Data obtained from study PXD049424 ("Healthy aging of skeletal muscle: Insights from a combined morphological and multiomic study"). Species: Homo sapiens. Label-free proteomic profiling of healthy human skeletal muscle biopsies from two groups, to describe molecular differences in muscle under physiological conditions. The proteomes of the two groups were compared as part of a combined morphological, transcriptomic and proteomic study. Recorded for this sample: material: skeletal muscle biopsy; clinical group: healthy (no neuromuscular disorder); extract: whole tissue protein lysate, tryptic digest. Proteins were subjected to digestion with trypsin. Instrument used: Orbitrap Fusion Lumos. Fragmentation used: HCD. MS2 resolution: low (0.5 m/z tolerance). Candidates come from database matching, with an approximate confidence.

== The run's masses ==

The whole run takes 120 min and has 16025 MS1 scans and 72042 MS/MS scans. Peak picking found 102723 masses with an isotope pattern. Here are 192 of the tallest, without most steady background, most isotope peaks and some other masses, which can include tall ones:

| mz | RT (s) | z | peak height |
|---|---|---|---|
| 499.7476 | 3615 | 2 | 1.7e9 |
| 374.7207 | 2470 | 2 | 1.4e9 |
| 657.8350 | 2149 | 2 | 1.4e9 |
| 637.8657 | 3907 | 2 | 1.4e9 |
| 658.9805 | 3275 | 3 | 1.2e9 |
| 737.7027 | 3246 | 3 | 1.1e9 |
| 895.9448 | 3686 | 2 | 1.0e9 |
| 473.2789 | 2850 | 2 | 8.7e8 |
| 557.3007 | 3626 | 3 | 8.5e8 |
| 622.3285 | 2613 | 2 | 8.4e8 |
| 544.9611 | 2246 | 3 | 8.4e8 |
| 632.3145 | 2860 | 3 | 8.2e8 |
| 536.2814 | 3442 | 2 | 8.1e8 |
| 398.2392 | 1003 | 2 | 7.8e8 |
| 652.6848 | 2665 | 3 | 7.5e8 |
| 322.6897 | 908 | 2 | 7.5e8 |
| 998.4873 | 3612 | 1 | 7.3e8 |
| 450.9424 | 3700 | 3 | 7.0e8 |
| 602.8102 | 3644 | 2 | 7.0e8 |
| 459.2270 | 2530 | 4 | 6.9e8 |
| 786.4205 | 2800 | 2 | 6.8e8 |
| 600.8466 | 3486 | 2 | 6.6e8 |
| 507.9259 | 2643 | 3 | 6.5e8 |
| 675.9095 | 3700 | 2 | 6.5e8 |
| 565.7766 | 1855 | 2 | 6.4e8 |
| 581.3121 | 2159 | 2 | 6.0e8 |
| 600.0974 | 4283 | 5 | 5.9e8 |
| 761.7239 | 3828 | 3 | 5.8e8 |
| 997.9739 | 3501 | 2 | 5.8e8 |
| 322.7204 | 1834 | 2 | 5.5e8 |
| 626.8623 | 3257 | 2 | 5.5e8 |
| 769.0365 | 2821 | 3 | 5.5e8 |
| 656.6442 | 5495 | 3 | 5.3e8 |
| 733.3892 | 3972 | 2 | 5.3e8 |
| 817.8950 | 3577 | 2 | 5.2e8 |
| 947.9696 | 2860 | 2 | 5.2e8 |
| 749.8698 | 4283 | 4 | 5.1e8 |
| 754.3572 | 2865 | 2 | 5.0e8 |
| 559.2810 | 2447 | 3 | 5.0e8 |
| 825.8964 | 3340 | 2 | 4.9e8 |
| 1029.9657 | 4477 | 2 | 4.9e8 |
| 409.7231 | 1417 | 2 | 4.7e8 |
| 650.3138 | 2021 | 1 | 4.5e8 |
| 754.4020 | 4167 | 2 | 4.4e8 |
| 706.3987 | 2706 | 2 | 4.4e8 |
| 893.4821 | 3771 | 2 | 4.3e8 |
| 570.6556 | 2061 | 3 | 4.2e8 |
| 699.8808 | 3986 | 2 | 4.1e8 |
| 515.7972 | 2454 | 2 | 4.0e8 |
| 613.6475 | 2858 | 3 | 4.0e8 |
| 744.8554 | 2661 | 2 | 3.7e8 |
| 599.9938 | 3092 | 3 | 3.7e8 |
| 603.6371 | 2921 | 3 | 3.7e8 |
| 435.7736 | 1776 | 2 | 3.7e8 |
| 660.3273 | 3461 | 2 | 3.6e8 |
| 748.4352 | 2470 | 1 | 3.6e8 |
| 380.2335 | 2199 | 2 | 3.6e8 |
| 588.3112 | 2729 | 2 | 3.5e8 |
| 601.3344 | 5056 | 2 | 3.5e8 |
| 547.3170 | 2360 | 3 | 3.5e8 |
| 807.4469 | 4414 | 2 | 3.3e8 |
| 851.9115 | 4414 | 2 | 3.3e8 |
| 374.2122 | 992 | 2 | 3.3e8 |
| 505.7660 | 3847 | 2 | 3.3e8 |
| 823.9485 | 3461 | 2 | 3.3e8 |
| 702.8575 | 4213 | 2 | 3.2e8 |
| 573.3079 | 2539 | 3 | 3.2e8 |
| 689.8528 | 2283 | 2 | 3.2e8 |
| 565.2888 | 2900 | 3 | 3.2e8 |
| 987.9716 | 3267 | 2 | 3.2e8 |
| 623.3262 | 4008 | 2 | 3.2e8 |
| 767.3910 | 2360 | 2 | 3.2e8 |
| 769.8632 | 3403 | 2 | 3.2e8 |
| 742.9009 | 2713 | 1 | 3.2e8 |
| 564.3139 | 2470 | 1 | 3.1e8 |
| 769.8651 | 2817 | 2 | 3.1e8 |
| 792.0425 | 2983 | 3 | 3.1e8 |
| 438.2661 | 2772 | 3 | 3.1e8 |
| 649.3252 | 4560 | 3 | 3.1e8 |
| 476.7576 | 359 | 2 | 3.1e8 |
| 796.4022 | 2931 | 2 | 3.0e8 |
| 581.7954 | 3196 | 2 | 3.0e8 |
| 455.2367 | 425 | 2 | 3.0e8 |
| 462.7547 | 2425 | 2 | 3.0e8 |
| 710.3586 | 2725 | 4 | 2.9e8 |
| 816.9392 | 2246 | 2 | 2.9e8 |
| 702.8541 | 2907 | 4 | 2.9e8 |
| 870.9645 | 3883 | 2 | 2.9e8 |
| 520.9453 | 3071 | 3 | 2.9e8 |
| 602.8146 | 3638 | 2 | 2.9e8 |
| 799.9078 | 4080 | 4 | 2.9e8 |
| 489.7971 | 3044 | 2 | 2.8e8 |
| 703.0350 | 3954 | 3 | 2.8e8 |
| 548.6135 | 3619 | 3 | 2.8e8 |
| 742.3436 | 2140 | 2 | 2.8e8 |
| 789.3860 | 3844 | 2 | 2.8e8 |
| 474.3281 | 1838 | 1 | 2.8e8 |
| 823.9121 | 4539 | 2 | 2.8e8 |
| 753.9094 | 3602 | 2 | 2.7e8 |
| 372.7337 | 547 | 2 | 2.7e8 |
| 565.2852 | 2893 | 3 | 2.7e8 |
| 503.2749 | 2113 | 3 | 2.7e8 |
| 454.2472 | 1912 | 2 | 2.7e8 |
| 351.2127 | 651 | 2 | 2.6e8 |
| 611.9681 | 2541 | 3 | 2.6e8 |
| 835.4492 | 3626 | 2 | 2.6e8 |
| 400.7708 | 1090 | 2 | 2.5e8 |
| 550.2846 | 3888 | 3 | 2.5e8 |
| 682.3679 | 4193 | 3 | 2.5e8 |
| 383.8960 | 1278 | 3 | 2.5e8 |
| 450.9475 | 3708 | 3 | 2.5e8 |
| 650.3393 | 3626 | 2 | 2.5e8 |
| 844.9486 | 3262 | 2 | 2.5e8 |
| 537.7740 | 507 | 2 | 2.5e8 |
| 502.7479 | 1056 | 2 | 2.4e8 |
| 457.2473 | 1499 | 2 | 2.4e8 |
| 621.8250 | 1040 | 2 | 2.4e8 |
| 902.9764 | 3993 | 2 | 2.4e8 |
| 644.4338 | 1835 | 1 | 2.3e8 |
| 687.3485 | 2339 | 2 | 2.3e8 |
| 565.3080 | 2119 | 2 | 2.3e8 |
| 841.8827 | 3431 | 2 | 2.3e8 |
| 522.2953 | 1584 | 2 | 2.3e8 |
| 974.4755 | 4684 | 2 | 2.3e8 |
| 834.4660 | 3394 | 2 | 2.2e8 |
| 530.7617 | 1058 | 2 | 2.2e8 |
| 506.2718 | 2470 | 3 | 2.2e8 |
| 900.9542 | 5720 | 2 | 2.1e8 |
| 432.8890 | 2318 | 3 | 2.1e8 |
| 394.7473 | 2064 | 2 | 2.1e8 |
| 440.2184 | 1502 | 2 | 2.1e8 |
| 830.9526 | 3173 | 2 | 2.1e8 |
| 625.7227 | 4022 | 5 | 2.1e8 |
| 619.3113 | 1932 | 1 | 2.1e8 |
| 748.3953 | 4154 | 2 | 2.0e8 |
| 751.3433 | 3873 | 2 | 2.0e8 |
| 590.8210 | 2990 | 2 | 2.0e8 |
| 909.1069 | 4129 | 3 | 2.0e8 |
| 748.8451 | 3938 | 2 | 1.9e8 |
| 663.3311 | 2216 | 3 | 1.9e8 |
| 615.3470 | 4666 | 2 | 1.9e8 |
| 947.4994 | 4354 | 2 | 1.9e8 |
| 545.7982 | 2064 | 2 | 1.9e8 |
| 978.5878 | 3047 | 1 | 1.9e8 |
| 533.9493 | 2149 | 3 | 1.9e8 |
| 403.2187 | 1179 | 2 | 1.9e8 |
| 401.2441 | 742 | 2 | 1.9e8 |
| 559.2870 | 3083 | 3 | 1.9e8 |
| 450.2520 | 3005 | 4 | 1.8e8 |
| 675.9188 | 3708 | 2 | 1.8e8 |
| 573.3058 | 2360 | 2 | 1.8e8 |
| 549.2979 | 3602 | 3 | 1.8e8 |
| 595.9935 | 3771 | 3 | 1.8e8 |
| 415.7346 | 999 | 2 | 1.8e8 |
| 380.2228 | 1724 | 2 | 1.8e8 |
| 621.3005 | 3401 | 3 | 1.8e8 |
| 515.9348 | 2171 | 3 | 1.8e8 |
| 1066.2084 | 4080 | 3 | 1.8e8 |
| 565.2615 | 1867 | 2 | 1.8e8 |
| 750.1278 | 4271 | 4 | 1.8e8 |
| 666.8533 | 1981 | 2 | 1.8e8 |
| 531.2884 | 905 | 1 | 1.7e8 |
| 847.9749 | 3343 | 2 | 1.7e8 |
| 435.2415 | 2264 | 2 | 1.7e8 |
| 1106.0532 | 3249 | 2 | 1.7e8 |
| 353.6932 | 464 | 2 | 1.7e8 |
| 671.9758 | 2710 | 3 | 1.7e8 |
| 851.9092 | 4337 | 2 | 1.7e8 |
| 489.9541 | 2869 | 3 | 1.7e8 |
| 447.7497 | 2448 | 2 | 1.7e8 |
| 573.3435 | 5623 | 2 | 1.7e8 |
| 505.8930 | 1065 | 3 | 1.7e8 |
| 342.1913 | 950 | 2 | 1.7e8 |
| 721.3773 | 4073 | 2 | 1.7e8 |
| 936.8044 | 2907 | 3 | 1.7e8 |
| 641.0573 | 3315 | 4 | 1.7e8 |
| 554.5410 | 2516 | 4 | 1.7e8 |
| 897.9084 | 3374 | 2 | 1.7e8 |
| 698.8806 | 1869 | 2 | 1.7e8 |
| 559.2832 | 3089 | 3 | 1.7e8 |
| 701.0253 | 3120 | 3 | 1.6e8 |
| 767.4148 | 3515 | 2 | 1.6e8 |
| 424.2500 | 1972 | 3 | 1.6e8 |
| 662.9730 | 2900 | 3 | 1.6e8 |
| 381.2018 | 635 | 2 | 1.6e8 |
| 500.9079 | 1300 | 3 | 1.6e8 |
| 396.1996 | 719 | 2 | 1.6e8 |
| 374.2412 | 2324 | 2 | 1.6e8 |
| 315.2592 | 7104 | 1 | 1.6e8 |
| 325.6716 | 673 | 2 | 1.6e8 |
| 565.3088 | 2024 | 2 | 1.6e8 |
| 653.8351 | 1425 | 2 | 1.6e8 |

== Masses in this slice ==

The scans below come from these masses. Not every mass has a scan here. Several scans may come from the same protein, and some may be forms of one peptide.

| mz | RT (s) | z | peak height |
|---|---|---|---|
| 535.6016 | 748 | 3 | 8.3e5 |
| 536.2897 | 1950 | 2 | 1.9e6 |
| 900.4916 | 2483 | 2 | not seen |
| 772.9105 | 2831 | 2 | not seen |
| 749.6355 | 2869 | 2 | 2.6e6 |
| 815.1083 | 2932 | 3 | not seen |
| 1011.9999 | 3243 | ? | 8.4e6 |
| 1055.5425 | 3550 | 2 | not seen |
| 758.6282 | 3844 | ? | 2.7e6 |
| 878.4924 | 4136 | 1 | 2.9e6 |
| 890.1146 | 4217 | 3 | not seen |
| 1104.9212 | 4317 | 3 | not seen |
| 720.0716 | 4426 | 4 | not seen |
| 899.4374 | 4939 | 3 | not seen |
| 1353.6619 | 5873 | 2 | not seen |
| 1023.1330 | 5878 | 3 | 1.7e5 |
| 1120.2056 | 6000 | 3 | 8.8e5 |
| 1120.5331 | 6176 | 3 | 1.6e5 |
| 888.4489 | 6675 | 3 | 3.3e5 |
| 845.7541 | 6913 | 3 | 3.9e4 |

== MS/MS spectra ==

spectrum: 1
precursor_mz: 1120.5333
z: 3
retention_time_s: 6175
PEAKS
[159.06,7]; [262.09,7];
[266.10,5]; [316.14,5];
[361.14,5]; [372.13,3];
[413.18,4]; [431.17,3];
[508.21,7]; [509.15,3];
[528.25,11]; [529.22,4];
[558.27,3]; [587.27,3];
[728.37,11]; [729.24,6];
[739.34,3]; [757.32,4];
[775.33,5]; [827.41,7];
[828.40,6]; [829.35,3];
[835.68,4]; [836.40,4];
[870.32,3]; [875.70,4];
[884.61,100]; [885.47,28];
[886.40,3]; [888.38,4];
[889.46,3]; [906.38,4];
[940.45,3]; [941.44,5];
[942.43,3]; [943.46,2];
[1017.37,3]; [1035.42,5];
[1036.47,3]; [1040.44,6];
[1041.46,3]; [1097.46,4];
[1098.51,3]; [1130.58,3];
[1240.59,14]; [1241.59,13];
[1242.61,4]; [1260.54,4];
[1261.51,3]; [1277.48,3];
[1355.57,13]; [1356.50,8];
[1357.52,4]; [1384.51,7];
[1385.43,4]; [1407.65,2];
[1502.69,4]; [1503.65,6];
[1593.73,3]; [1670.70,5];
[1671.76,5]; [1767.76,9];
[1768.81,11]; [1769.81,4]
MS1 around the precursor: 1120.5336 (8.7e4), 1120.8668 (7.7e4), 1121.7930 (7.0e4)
Interpreted peaks: y2 +DK 262.09, y3 +V 361.14, y4 +F 508.21, y6 +GY 728.37, y7 +V 827.41, y8 +I 940.45, y12 1240.59, y13 +N[+0.9840] 1355.57, y14 +F 1502.69, y16 +PA 1670.70, y17 +P 1767.76, y17^2+ 884.61, b3 +VTD 316.14, b9 906.38, b10 +E 1035.42, b12 +LE 1277.48, y20-H2O^2+ 1097.46, b8-H2O 775.33, b9-H2O 888.38, b10-H2O 1017.37, b11-H2O 1130.58, b16-H2O 1768.81, imm(W) 159.06, y4 M+1 509.15, y6 M+1 729.24, b10 M+1 1036.47, y12 M+1 1241.59, y13 M+1 1356.50, b16-H2O M+1 1769.81
Suggested sequence: VTDTSSTTIELEWEPPAFN[+0.9840]GGGEIVGYFVDK (fairly confident)

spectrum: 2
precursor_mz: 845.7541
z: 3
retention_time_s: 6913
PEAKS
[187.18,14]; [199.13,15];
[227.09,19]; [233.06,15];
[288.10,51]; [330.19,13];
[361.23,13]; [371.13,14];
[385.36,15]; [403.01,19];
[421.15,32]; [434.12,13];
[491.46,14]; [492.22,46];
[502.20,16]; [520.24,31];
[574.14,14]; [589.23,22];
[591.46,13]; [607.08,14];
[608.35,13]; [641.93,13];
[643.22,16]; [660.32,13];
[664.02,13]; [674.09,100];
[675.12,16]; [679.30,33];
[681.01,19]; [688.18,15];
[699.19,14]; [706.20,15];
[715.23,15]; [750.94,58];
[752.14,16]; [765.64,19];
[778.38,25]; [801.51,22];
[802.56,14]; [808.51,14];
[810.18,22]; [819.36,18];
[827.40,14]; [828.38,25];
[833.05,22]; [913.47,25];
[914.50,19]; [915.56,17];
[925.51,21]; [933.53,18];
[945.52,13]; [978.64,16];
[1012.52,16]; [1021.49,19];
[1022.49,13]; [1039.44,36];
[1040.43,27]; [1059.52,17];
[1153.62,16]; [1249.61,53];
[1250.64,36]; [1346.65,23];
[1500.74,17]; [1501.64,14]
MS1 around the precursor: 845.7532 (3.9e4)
Interpreted peaks: y2 +IR 288.10, y5 +FED 679.30, y6 +V 778.38, y7 +F 925.51, y8 +N 1039.44, y10 +PI 1249.61, y11 +P 1346.65, y11^2+ 674.09, y13 +PG 1500.74, y13^2+ 750.94, y14^2+ +T 801.51, b4 421.15, b6 +VS 607.08, b7 +V 706.20, b8 +L 819.36, y8-H2O 1021.49, b5-H2O 502.20, b6-H2O 589.23, b7-H2O 688.18, a5 492.22, b4-H2O or y3 403.01, b5 or y8^2+ 520.24, y8 M+1 1040.43, y10 M+1 1250.64, y13 M+1 1501.64
Suggested sequence: APC[+47.9847]TVSVLDTPGPPINFVFEDIR (fairly confident)

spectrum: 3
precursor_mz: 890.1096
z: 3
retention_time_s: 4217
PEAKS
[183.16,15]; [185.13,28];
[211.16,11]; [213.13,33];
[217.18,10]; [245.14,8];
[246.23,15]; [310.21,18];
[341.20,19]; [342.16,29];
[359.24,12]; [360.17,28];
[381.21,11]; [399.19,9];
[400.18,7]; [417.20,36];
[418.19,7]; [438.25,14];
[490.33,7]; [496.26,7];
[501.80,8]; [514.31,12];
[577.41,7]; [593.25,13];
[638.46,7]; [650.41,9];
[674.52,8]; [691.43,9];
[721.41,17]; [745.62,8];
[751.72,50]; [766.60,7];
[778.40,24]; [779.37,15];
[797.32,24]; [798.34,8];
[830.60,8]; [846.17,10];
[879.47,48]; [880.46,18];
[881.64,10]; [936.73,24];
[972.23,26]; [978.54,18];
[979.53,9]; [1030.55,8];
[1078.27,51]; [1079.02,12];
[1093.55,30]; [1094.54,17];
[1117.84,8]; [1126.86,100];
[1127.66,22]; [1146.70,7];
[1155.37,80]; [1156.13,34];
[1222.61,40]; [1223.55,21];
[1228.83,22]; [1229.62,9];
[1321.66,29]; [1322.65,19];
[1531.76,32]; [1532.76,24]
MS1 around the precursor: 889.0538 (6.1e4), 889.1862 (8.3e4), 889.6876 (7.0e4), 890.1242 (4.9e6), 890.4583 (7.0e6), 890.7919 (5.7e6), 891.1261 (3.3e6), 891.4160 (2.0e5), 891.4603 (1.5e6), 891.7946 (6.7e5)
Interpreted peaks: y2 +VK 246.23, y3 +L 359.24, y4 +M 490.33, y5 +S 577.41, y6 +N 691.43, y7 +S 778.40, y8 +T 879.47, y9 +V 978.54, y10 +D 1093.55, y11 +E 1222.61, y12 +V 1321.66, y14 +PI 1531.76, y14^2+ 766.60, y15^2+ +K 830.60, y17^2+ +PD 936.73, y18^2+ +A 972.23, y20^2+ +PD 1078.27, y21^2+ +P 1126.86, y21^3+ 751.72, y23^2+ +FG 1228.83, b2 +DP 213.13, b3 +F 360.17, b4 +G 417.20, b5 +P 514.31, b8 +PDA 797.32, b13^2+ 674.52, b16^2+ +VED 846.17, y3-H2O 341.20, b3-H2O 342.16, b4-H2O 399.19, b5-H2O 496.26, b6-H2O 593.25, a2 185.13, y22^2+ or b22^2+ 1155.37, b4 M+1 418.19, b8 M+1 798.34, y8 M+1 880.46, y9 M+1 979.53, y10 M+1 1094.54, y11 M+1 1223.55, y12 M+1 1322.65, y14 M+1 1532.76
Suggested sequence: DPFGPPDAPDKPIVEDVTSNSMLVK (confident)

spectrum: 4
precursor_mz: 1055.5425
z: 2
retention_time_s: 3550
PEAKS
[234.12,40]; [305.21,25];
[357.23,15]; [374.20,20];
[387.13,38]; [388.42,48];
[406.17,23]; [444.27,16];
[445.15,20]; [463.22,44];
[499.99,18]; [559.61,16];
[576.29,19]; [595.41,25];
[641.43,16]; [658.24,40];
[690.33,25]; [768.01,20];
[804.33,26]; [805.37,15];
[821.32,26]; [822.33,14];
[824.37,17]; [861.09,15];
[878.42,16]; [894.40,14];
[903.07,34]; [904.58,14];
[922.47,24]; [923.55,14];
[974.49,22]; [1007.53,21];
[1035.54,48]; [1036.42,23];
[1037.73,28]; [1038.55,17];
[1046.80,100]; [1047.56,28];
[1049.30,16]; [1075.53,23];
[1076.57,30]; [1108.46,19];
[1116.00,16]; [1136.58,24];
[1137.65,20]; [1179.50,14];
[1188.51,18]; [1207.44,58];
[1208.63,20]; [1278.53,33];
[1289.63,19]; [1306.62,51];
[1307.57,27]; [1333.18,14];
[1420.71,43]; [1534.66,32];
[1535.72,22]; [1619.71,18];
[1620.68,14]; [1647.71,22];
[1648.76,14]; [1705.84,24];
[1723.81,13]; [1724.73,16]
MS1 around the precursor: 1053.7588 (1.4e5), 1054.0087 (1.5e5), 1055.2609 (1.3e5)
Interpreted peaks: y2 +SK 234.12, y3 +A 305.21, y4 +T 406.17, y5 +G 463.22, y6 +L 576.29, y7 +N 690.33, y10 +AVN 974.49, y11 +T 1075.53, y12 +I 1188.51, y13 +T 1289.63, y17 1723.81, b3 +[+27.9949]-RSD 387.13, b6 +TGL 658.24, b7 +Y 821.32, b8 +T 922.47, b9 +I 1035.54, b10 +T 1136.58, b11 +A 1207.44, b12 +V 1306.62, b13 +N 1420.71, b14 +N 1534.66, b14^2+ 768.01, b15 +L 1647.71, b15^2+ 824.37, y5-H2O 445.15, y17-H2O 1705.84, a8 894.40, a9 1007.53, b7-NH3 or y8 804.33, p-H2O^2+ 1046.80, b7 M+1 822.33, b8 M+1 923.55, b9 M+1 1036.42, b10 M+1 1137.65, b11 M+1 1208.63, b12 M+1 1307.57, b14 M+1 1535.72, b15 M+1 1648.76, y17 M+1 1724.73
Suggested sequence: [+27.9949]-RSDTGLYTITAVNNLGTASK (leaning); alternatively RS[+27.9949]DTGLYTITAVNNLGTASK (doubtful)
The doubt is over which residue is modified.

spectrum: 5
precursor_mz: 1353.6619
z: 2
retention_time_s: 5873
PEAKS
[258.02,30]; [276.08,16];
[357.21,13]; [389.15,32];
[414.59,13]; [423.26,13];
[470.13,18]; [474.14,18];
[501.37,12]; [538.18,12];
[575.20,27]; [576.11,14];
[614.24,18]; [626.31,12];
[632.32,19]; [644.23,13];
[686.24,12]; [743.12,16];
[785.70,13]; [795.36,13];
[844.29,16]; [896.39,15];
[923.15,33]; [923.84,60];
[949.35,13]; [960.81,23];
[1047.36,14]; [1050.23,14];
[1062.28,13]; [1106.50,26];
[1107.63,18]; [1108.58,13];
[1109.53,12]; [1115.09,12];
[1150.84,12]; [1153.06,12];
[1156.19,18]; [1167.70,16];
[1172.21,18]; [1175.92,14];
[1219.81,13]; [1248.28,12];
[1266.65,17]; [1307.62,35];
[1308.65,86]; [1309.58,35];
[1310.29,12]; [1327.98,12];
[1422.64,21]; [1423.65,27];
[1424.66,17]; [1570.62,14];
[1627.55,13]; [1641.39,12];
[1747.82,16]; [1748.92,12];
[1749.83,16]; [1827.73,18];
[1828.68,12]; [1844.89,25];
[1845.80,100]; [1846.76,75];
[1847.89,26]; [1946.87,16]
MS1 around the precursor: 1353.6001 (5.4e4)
Interpreted peaks: y6 795.36, y7 +T 896.39, y9 +PI 1106.50, y12 +GGS 1307.62, y13 +N[+0.9840] 1422.64, y16 +PLD 1747.82, y17 +P 1844.89, y17^2+ 923.15, y17-NH3 1827.73, b3-H2O 258.02, b5-H2O 470.13, b8-H2O 844.29, b12-H2O 1266.65, b3 or y2 276.08, y3 or b4 389.15, b6 or y4 575.20, y9 M+1 1107.63, y16 M+1 1748.92, y17-NH3 M+1 1828.68
Suggested sequence: GSMLVSWTPPLDN[+0.9840]GGSPITGYWLEK (leaning)

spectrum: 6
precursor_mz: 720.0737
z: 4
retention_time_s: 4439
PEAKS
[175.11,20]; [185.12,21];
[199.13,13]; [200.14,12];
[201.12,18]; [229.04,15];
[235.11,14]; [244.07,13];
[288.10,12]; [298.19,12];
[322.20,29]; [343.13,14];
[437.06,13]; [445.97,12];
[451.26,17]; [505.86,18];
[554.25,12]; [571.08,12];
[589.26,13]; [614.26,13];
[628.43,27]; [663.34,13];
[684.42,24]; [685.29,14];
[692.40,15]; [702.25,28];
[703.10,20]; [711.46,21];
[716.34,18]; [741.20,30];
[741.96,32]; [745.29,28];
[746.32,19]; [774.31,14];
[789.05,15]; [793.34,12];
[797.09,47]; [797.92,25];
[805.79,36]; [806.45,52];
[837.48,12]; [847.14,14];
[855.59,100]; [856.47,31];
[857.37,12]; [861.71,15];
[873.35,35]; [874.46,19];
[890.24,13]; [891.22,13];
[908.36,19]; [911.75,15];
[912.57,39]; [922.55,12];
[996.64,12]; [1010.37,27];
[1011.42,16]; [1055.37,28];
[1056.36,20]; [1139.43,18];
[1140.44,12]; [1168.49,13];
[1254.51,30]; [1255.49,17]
Interpreted peaks: y1 +R 175.11, y2 +F 322.20, y3 +E 451.26, y4 +Y 614.26, y5 +M 745.29, y6 +Q 873.35, y7 +H 1010.37, y7^2+ 505.86, y8 +E 1139.43, y9 +D 1254.51, y10^2+ +L 684.42, y11^2+ +N 741.20, y12^2+ +E 805.79, y13^2+ +V 855.59, b6 908.36, b7 +F 1055.37, b8 +L 1168.49, b4-H2O 702.25, b6-H2O 890.24, a5 793.34, y6 M+1 874.46, y7 M+1 1011.42, b7 M+1 1056.36, y8 M+1 1140.44, y9 M+1 1255.49
Suggested sequence: LC[+305.0682]PTTSFLVENLDEHQMYEFR (tentative)

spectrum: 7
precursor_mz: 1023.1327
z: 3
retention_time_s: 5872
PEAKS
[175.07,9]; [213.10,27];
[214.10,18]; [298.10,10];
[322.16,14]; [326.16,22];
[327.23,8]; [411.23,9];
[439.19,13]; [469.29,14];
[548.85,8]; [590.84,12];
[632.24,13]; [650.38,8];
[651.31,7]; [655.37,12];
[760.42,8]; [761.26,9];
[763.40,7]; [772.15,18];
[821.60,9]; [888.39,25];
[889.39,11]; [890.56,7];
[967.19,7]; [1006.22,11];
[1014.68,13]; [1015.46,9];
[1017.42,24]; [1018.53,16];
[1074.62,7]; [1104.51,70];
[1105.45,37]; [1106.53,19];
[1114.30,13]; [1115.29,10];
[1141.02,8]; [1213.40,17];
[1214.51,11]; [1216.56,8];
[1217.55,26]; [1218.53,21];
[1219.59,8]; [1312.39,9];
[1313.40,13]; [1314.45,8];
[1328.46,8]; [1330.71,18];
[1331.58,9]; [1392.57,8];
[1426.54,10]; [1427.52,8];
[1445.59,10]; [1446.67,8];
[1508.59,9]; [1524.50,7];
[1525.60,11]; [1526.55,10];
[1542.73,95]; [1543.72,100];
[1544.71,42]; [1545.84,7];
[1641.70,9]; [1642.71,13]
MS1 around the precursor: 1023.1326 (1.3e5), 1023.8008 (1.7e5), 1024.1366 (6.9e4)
Interpreted peaks: y1 +R 175.07, y2 +F 322.16, y3 +F 469.29, y4 +Y 632.24, y5 +Q 760.42, y6 +Q 888.39, y7 +E 1017.42, y8 +S 1104.51, y9 +L 1217.55, y10 +L 1330.71, y11 +D 1445.59, y12 +P 1542.73, y12^2+ 772.15, y13 +V 1641.70, y13^2+ 821.60, b9^2+ 590.84, b11 +FV 1426.54, b12 +V 1525.60, b12-NH3 1508.59, y6 M+1 889.39, y7 M+1 1018.53, y8 M+1 1105.45, y10 M+1 1331.58, y11 M+1 1446.67, b12 M+1 1526.55, y12 M+1 1543.72
Suggested sequence: VNPDC[+305.0682]GSTTFVVPDLLSEQQYFFR (leaning)

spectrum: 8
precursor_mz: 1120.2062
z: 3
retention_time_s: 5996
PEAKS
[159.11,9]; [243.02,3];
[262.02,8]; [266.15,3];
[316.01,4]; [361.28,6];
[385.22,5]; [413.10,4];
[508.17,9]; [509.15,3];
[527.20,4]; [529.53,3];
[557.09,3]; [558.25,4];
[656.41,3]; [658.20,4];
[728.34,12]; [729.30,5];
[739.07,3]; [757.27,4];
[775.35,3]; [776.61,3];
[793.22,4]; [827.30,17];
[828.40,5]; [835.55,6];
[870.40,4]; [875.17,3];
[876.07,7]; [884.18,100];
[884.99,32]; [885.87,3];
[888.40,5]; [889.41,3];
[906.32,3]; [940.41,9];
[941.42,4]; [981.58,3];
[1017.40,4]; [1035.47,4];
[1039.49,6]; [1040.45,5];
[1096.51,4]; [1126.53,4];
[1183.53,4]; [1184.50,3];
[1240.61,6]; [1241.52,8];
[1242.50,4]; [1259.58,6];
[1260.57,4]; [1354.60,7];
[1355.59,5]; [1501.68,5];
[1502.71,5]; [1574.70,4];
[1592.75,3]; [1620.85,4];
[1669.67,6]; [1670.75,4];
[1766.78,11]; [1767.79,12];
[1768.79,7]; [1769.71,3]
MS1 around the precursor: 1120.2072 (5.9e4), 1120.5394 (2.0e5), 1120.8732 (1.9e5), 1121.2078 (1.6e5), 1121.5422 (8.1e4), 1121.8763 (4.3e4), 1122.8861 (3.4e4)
Compared with scan 1, this peptide measures about 0.98 Da lighter. Recurring here: scan 1's b10, y2, y4, y6, y7, y8, y12 and y17^2+.
Interpreted peaks: y2 +DK 262.02, y4 +FV 508.17, y6 +GY 728.34, y7 +V 827.30, y8 +I 940.41, y10 +GE 1126.53, y11 +G 1183.53, y12 +G 1240.61, y13 +N 1354.60, y14 +F 1501.68, y16 +PA 1669.67, y16^2+ 835.55, y17 +P 1766.78, y17^2+ 884.18, b3 +VTD 316.01, b8 793.22, b9 +I 906.32, b10 +E 1035.47, b14 1592.75, b8-H2O 775.35, b9-H2O 888.40, b10-H2O 1017.40, b12-H2O 1259.58, b14-H2O 1574.70, imm(W) 159.11, y4 M+1 509.15, y6 M+1 729.30, y7 M+1 828.40, b9-H2O M+1 889.41, y8 M+1 941.42, y11 M+1 1184.50, b12-H2O M+1 1260.57, y13 M+1 1355.59, y14 M+1 1502.71, y16 M+1 1670.75, y17 M+1 1767.79
Suggested sequence: VTDTSSTTIELEWEPPAFNGGGEIVGYFVDK (confident)

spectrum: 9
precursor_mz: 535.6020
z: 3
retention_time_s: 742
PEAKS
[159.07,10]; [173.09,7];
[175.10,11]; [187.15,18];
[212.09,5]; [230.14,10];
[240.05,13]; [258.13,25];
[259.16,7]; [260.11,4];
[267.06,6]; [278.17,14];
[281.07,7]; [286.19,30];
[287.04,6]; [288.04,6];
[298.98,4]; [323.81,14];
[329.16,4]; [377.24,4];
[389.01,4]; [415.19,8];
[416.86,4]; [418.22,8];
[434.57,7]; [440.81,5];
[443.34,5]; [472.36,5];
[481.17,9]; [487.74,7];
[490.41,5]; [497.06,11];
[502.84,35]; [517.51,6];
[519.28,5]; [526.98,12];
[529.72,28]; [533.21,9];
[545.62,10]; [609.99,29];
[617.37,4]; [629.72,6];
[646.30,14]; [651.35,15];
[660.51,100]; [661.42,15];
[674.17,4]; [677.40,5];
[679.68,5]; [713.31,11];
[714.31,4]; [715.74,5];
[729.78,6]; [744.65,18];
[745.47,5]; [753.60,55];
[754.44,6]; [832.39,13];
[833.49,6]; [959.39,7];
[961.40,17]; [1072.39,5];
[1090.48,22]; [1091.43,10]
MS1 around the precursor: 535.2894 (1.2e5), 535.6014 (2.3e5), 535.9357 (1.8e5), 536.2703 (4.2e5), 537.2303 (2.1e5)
Interpreted peaks: y1 +R 175.10, y3 +KD 418.22, y4 +D 533.21, y5 +L 646.30, y5^2+ 323.81, y7 +GE 832.39, y7^2+ 416.86, y7^3+ 278.17, y8 +E 961.40, y8^2+ 481.17, y9 +E 1090.48, y9^2+ 545.62, y10^2+ +K 609.99, y11^2+ +T 660.51, y12^2+ +W 753.60, y12^3+ 502.84, b2 +VW 286.19, b8 959.39, b12^2+ 715.74, y11-H2O^2+ 651.35, a2 or b4^2+ 258.13, p-H2O^3+ 529.72, imm(W) 159.07, y7 M+1 833.49, y9 M+1 1091.43
Suggested sequence: VWTKEEGELDKDR (confident)

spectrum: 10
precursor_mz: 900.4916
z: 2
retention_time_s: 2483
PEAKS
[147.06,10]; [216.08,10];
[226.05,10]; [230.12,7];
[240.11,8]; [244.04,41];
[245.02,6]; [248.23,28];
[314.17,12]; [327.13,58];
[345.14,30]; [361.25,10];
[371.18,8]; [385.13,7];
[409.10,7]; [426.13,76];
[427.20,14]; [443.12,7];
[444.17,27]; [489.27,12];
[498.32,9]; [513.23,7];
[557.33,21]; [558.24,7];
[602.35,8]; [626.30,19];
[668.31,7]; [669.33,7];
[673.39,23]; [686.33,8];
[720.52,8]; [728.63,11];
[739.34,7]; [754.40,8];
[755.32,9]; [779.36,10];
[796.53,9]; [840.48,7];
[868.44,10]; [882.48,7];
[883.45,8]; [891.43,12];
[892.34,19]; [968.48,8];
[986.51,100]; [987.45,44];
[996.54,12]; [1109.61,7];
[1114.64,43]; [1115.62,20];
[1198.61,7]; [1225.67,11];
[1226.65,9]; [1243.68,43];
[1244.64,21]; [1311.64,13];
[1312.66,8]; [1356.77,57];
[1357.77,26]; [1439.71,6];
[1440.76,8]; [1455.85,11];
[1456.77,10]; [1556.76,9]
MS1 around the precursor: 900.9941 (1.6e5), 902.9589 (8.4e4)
Interpreted peaks: y1 +K 147.06, y2 +T 248.23, y3 +I 361.25, y4 +Q 489.27, y5 +L 602.35, y6 +A 673.39, y9 +PTD 986.51, y10 +K 1114.64, y11 +E 1243.68, y12 +I 1356.77, y13 +V 1455.85, y13^2+ 728.63, y14 +T 1556.76, b2 +NE 244.04, b3 +T 345.14, b4 +V 444.17, b5 +I 557.33, b6 +E 686.33, b11 1198.61, b12 +L 1311.64, b13 +Q 1439.71, b13^2+ 720.52, y2-H2O 230.12, y9-H2O 968.48, y11-H2O 1225.67, b2-H2O 226.05, b3-H2O 327.13, b4-H2O 426.13, b6-H2O 668.31, b6-NH3 669.33, b7-H2O 796.53, b10-H2O 1109.61, a2 216.08, a8 883.45, p-H2O^2+ 891.43, b5 M+1 558.24, y9 M+1 987.45, y10 M+1 1115.62, y11 M+1 1244.64, b12 M+1 1312.66, y12 M+1 1357.77, y13 M+1 1456.77
Suggested sequence: NETVIEKPTDALQITK (confident)

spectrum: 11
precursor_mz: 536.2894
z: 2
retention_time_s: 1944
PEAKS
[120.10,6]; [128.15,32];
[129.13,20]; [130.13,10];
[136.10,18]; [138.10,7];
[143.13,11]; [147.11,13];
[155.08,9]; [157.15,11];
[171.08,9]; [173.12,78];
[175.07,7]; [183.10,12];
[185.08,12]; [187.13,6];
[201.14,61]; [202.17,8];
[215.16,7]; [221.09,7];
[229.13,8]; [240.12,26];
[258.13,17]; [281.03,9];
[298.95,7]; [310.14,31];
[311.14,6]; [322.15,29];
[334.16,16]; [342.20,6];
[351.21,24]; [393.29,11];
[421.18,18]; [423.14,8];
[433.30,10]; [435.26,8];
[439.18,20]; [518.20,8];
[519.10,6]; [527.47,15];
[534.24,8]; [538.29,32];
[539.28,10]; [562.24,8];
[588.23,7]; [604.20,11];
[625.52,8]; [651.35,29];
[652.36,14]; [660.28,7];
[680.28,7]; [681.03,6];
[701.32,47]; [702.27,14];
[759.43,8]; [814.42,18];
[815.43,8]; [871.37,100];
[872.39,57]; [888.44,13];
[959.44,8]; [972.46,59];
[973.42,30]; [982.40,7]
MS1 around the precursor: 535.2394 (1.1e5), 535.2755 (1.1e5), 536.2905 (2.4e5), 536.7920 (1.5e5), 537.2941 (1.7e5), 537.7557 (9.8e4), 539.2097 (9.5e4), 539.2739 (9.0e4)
Interpreted peaks: y1 +K 147.11, y2 +Y 310.14, y3 +E 439.18, y4 +V 538.29, y5 +I 651.35, y6 +Y 814.42, y7 +G 871.37, y8 +T 972.46, b2 +VT 201.14, b3 +G 258.13, b4 +Y 421.18, b5 +I 534.24, b2-H2O 183.10, b3-H2O 240.12, a2 173.12, p-H2O^2+ 527.47, imm(Y) 136.10, y4 M+1 539.28, y5 M+1 652.36, y6 M+1 815.43, y7 M+1 872.39, y8 M+1 973.42
Suggested sequence: VTGYIVEYK (confident)

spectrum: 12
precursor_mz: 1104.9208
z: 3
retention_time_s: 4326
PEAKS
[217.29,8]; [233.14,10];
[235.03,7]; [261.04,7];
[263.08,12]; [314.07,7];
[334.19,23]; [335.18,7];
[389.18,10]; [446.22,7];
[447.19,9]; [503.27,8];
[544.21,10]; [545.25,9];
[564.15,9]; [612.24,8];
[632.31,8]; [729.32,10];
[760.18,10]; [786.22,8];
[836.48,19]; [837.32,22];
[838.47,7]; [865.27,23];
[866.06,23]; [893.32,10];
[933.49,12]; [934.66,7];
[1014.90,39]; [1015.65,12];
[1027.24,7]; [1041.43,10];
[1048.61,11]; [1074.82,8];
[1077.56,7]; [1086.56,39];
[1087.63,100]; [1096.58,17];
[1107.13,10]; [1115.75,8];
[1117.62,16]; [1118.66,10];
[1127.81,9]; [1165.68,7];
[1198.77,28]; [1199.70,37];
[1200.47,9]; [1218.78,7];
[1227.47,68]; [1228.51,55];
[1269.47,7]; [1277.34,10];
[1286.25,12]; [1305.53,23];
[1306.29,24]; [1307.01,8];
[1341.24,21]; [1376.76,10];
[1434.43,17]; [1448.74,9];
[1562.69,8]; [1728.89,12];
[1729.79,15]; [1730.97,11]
Interpreted peaks: y8 836.48, y11 +PIA 1117.62, y17 1728.89, y17^2+ 865.27, y20^2+ +PSD 1014.90, y24^2+ 1198.77, y25^2+ +G 1227.47, y27^2+ +GV 1305.53, b2 +VY 263.08, b3 +A 334.19, b4 +I 447.19, b6 +NA 632.31, b5-NH3 544.21, a2 235.03, y11 M+1 1118.66, y17 M+1 1729.79
Suggested sequence: VYAINAAGVGPASLPSDPATARDPIAPPGPPFPK picked at isotope +1 (doubtful)

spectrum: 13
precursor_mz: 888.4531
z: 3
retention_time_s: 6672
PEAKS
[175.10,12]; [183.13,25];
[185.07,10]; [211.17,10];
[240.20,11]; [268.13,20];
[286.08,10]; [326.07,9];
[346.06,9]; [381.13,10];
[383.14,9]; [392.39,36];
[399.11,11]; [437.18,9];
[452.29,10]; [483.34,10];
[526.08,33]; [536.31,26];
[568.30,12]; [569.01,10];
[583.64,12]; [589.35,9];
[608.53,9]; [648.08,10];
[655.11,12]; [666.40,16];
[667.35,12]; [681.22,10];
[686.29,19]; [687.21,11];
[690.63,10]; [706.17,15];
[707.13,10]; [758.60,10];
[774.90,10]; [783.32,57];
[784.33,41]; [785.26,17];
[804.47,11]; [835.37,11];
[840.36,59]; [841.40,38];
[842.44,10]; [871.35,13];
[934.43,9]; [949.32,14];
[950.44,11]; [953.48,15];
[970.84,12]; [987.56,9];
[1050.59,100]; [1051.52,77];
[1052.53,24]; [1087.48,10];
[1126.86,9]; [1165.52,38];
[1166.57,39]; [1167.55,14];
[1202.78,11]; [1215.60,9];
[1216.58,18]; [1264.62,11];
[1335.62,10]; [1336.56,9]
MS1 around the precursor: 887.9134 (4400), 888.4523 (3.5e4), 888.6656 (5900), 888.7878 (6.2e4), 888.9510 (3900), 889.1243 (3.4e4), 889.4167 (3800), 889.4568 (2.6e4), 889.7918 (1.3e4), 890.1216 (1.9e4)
Interpreted peaks: y1 +R 175.10, y5 589.35, y6 +P 686.29, y7 +P 783.32, y7^2+ 392.39, y8 +G 840.36, y9 +L 953.48, y10 +P 1050.59, y10^2+ 526.08, y11 +D 1165.52, y12 +V 1264.62, y13 +A 1335.62, b7 706.17, b8 +E 835.37, b12 1215.60, y2-H2O 286.08, y3-H2O 383.14, y6 M+1 687.21, y8 M+1 841.40, y10 M+1 1051.52, y13 M+1 1336.56
Suggested sequence: FGC[+47.9847]GPPVEIGPILAVDPLGPPTSPER (leaning)

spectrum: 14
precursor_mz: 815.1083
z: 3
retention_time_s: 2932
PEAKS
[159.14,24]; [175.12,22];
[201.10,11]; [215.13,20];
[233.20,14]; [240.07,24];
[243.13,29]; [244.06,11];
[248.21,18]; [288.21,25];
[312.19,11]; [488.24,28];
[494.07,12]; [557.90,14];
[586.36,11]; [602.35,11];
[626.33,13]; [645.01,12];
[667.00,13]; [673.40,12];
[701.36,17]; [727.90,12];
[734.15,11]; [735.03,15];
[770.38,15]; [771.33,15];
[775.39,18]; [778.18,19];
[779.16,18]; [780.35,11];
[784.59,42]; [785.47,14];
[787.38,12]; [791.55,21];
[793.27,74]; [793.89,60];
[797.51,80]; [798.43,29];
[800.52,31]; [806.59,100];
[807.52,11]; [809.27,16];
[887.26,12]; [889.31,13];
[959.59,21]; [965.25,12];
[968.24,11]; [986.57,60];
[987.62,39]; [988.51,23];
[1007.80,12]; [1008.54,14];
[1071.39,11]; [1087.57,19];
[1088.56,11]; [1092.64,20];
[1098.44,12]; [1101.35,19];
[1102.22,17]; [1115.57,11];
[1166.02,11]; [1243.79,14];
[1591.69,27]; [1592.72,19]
Relative to scan 10, this peptide measures about 643.33 Da heavier. Shared peaks include scan 10's y2, y5, y6, y9 and y11. Moved by the same mass: scan 10's b2 to 887.26 (b7 here), b4 to 1087.57 (b9 here).
Interpreted peaks: y2 +TK 248.21, y5 +LQI 602.35, y6 +A 673.40, y8 +TD 889.31, y9 +P 986.57, y9^2+ 494.07, y10^2+ +K 557.90, y11 +E 1243.79, y18^2+ 1008.54, y19^2+ +W 1101.35, y20^2+ +E 1166.02, b2 +IE 243.13, b7 887.26, b9 +TV 1087.57, b13^2+ 778.18, b19^2+ 1098.44, b5-H2O 626.33, a4 488.24, a2 or b3^2+ 215.13, p-H2O^3+ 809.27, imm(W) 159.14, y9 M+1 987.62, b9 M+1 1088.56
Suggested sequence: IEWSKNETVIEKPTDALQITK (confident)

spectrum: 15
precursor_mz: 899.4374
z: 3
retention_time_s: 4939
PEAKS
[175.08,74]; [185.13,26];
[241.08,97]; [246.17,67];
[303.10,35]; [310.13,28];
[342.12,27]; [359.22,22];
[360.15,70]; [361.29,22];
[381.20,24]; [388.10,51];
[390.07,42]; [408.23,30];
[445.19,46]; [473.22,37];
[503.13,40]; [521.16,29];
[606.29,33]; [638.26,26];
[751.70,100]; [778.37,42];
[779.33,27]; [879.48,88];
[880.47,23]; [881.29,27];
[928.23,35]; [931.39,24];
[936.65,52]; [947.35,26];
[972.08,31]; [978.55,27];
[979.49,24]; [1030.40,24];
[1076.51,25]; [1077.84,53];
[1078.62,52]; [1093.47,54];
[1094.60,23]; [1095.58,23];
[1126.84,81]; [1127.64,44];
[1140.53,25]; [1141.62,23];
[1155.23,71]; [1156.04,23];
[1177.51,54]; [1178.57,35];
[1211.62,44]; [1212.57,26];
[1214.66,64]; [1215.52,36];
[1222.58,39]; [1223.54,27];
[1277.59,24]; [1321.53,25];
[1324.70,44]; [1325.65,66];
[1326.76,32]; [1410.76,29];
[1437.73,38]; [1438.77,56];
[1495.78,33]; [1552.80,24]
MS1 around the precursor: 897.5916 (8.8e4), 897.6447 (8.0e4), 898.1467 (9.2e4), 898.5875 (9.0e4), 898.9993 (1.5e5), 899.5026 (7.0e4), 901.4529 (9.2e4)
Relative to scan 3, the neutral mass is about 27.98 Da heavier. The peaks in common include scan 3's y10, y11, y12, y17^2+, y18^2+, y20^2+, y21^2+ and y21^3+. Moved by the same mass: that scan's b2 to 241.08, b3 to 388.10, b4 to 445.19.
Interpreted peaks: y2 +VK 246.17, y3 +L 359.22, y7 778.37, y8 +T 879.48, y9 +V 978.55, y10 +D 1093.47, y11 +E 1222.58, y12 +V 1321.53, y17^2+ 936.65, y18^2+ +A 972.08, y20^2+ +PD 1077.84, y21^2+ +P 1126.84, y21^3+ 751.70, y22^2+ +G 1155.23, y24^2+ +PF 1277.59, b2 +[+27.9949]-DP 241.08, b3 +F 388.10, b4 +G 445.19, y10-NH3 1076.51, a3 360.15, y7 M+1 779.33, y8 M+1 880.47, y10 M+1 1094.60, y11 M+1 1223.54
Suggested sequence: [+27.9949]-DPFGPPDAPDKPIVEDVTSNSMLVK (fairly confident)

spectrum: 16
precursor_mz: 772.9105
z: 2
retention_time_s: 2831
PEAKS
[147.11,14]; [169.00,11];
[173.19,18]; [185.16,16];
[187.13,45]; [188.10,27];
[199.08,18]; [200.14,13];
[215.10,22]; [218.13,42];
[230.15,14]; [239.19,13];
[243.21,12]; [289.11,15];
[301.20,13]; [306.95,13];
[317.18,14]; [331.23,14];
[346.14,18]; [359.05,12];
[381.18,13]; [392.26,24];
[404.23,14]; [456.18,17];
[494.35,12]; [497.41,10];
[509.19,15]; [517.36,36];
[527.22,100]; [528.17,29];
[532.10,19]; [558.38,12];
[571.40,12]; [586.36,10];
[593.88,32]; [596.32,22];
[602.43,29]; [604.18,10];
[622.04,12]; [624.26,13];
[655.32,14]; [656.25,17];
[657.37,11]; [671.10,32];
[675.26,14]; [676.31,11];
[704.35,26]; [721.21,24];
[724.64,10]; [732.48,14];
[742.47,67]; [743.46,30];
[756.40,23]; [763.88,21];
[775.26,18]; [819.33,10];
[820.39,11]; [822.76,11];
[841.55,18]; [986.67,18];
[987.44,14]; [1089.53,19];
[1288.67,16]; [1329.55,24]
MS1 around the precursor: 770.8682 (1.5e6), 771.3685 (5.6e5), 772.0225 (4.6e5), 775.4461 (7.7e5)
Interpreted peaks: y1 +K 147.11, y2 +A 218.13, y3 +V 317.18, y5 +PL 527.22, y7 +SK 742.47, y8 +V 841.55, y10 +PC[+47.9847] 1089.53, y11^2+ +P 593.88, y13^2+ +PG 671.10, b4 359.05, b5 +P 456.18, b7 +PC[+47.9847] 704.35, b11^2+ 558.38, b2-H2O 187.13, a4 331.23, p-H2O^2+ 763.88, y5 M+1 528.17, y7 M+1 743.46
Suggested sequence: FGPGPPC[+47.9847]VSKPLVAK (fairly confident)

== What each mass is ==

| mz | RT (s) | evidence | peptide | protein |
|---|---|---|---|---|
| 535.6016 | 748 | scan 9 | VWTKEEGELDKDR | TTN |
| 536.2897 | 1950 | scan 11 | VTGYIVEYK | TTN |
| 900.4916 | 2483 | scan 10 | NETVIEKPTDALQITK | TTN |
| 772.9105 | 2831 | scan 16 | FGPGPPC[+47.9847]VSKPLVAK | TTN |
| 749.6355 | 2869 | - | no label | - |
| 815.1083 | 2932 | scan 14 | IEWSKNETVIEKPTDALQITK | TTN |
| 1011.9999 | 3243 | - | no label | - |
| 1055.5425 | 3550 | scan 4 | [+27.9949]-RSDTGLYTITAVNNLGTASK (site uncertain) | TTN |
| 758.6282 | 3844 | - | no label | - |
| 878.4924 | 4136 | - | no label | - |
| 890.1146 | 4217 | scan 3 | DPFGPPDAPDKPIVEDVTSNSMLVK | TTN |
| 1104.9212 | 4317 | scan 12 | VYAINAAGVGPASLPSDPATARDPIAPPGPPFPK picked at isotope +1 (only a guess) | TTN, if the peptide is right |
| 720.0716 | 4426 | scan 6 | LC[+305.0682]PTTSFLVENLDEHQMYEFR (uncertain) | TTN, if the peptide is right |
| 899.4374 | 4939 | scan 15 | [+27.9949]-DPFGPPDAPDKPIVEDVTSNSMLVK | TTN |
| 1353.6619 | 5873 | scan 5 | GSMLVSWTPPLDN[+0.9840]GGSPITGYWLEK (uncertain) | TTN, if the peptide is right |
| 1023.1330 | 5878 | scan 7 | VNPDC[+305.0682]GSTTFVVPDLLSEQQYFFR (uncertain) | TTN, if the peptide is right |
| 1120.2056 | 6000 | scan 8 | VTDTSSTTIELEWEPPAFNGGGEIVGYFVDK | TTN |
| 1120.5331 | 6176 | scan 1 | VTDTSSTTIELEWEPPAFN[+0.9840]GGGEIVGYFVDK | TTN |
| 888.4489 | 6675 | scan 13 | FGC[+47.9847]GPPVEIGPILAVDPLGPPTSPER (uncertain) | TTN, if the peptide is right |
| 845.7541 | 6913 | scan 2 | APC[+47.9847]TVSVLDTPGPPINFVFEDIR | TTN |

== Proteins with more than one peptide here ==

- Scans 1, 2, 3, 4, 8, 9, 10, 11, 14, 15 and 16: 9 peptides of Titin (TTN, Q8WZ42). These scans cover residues 15719-15741, 15810-15849, 15937-15967, 16064-16076, 16357-16377, 17115-17134 and 17379-17387 of its 34350 residues. Scans 5, 6, 7, 12 and 13 may belong here too.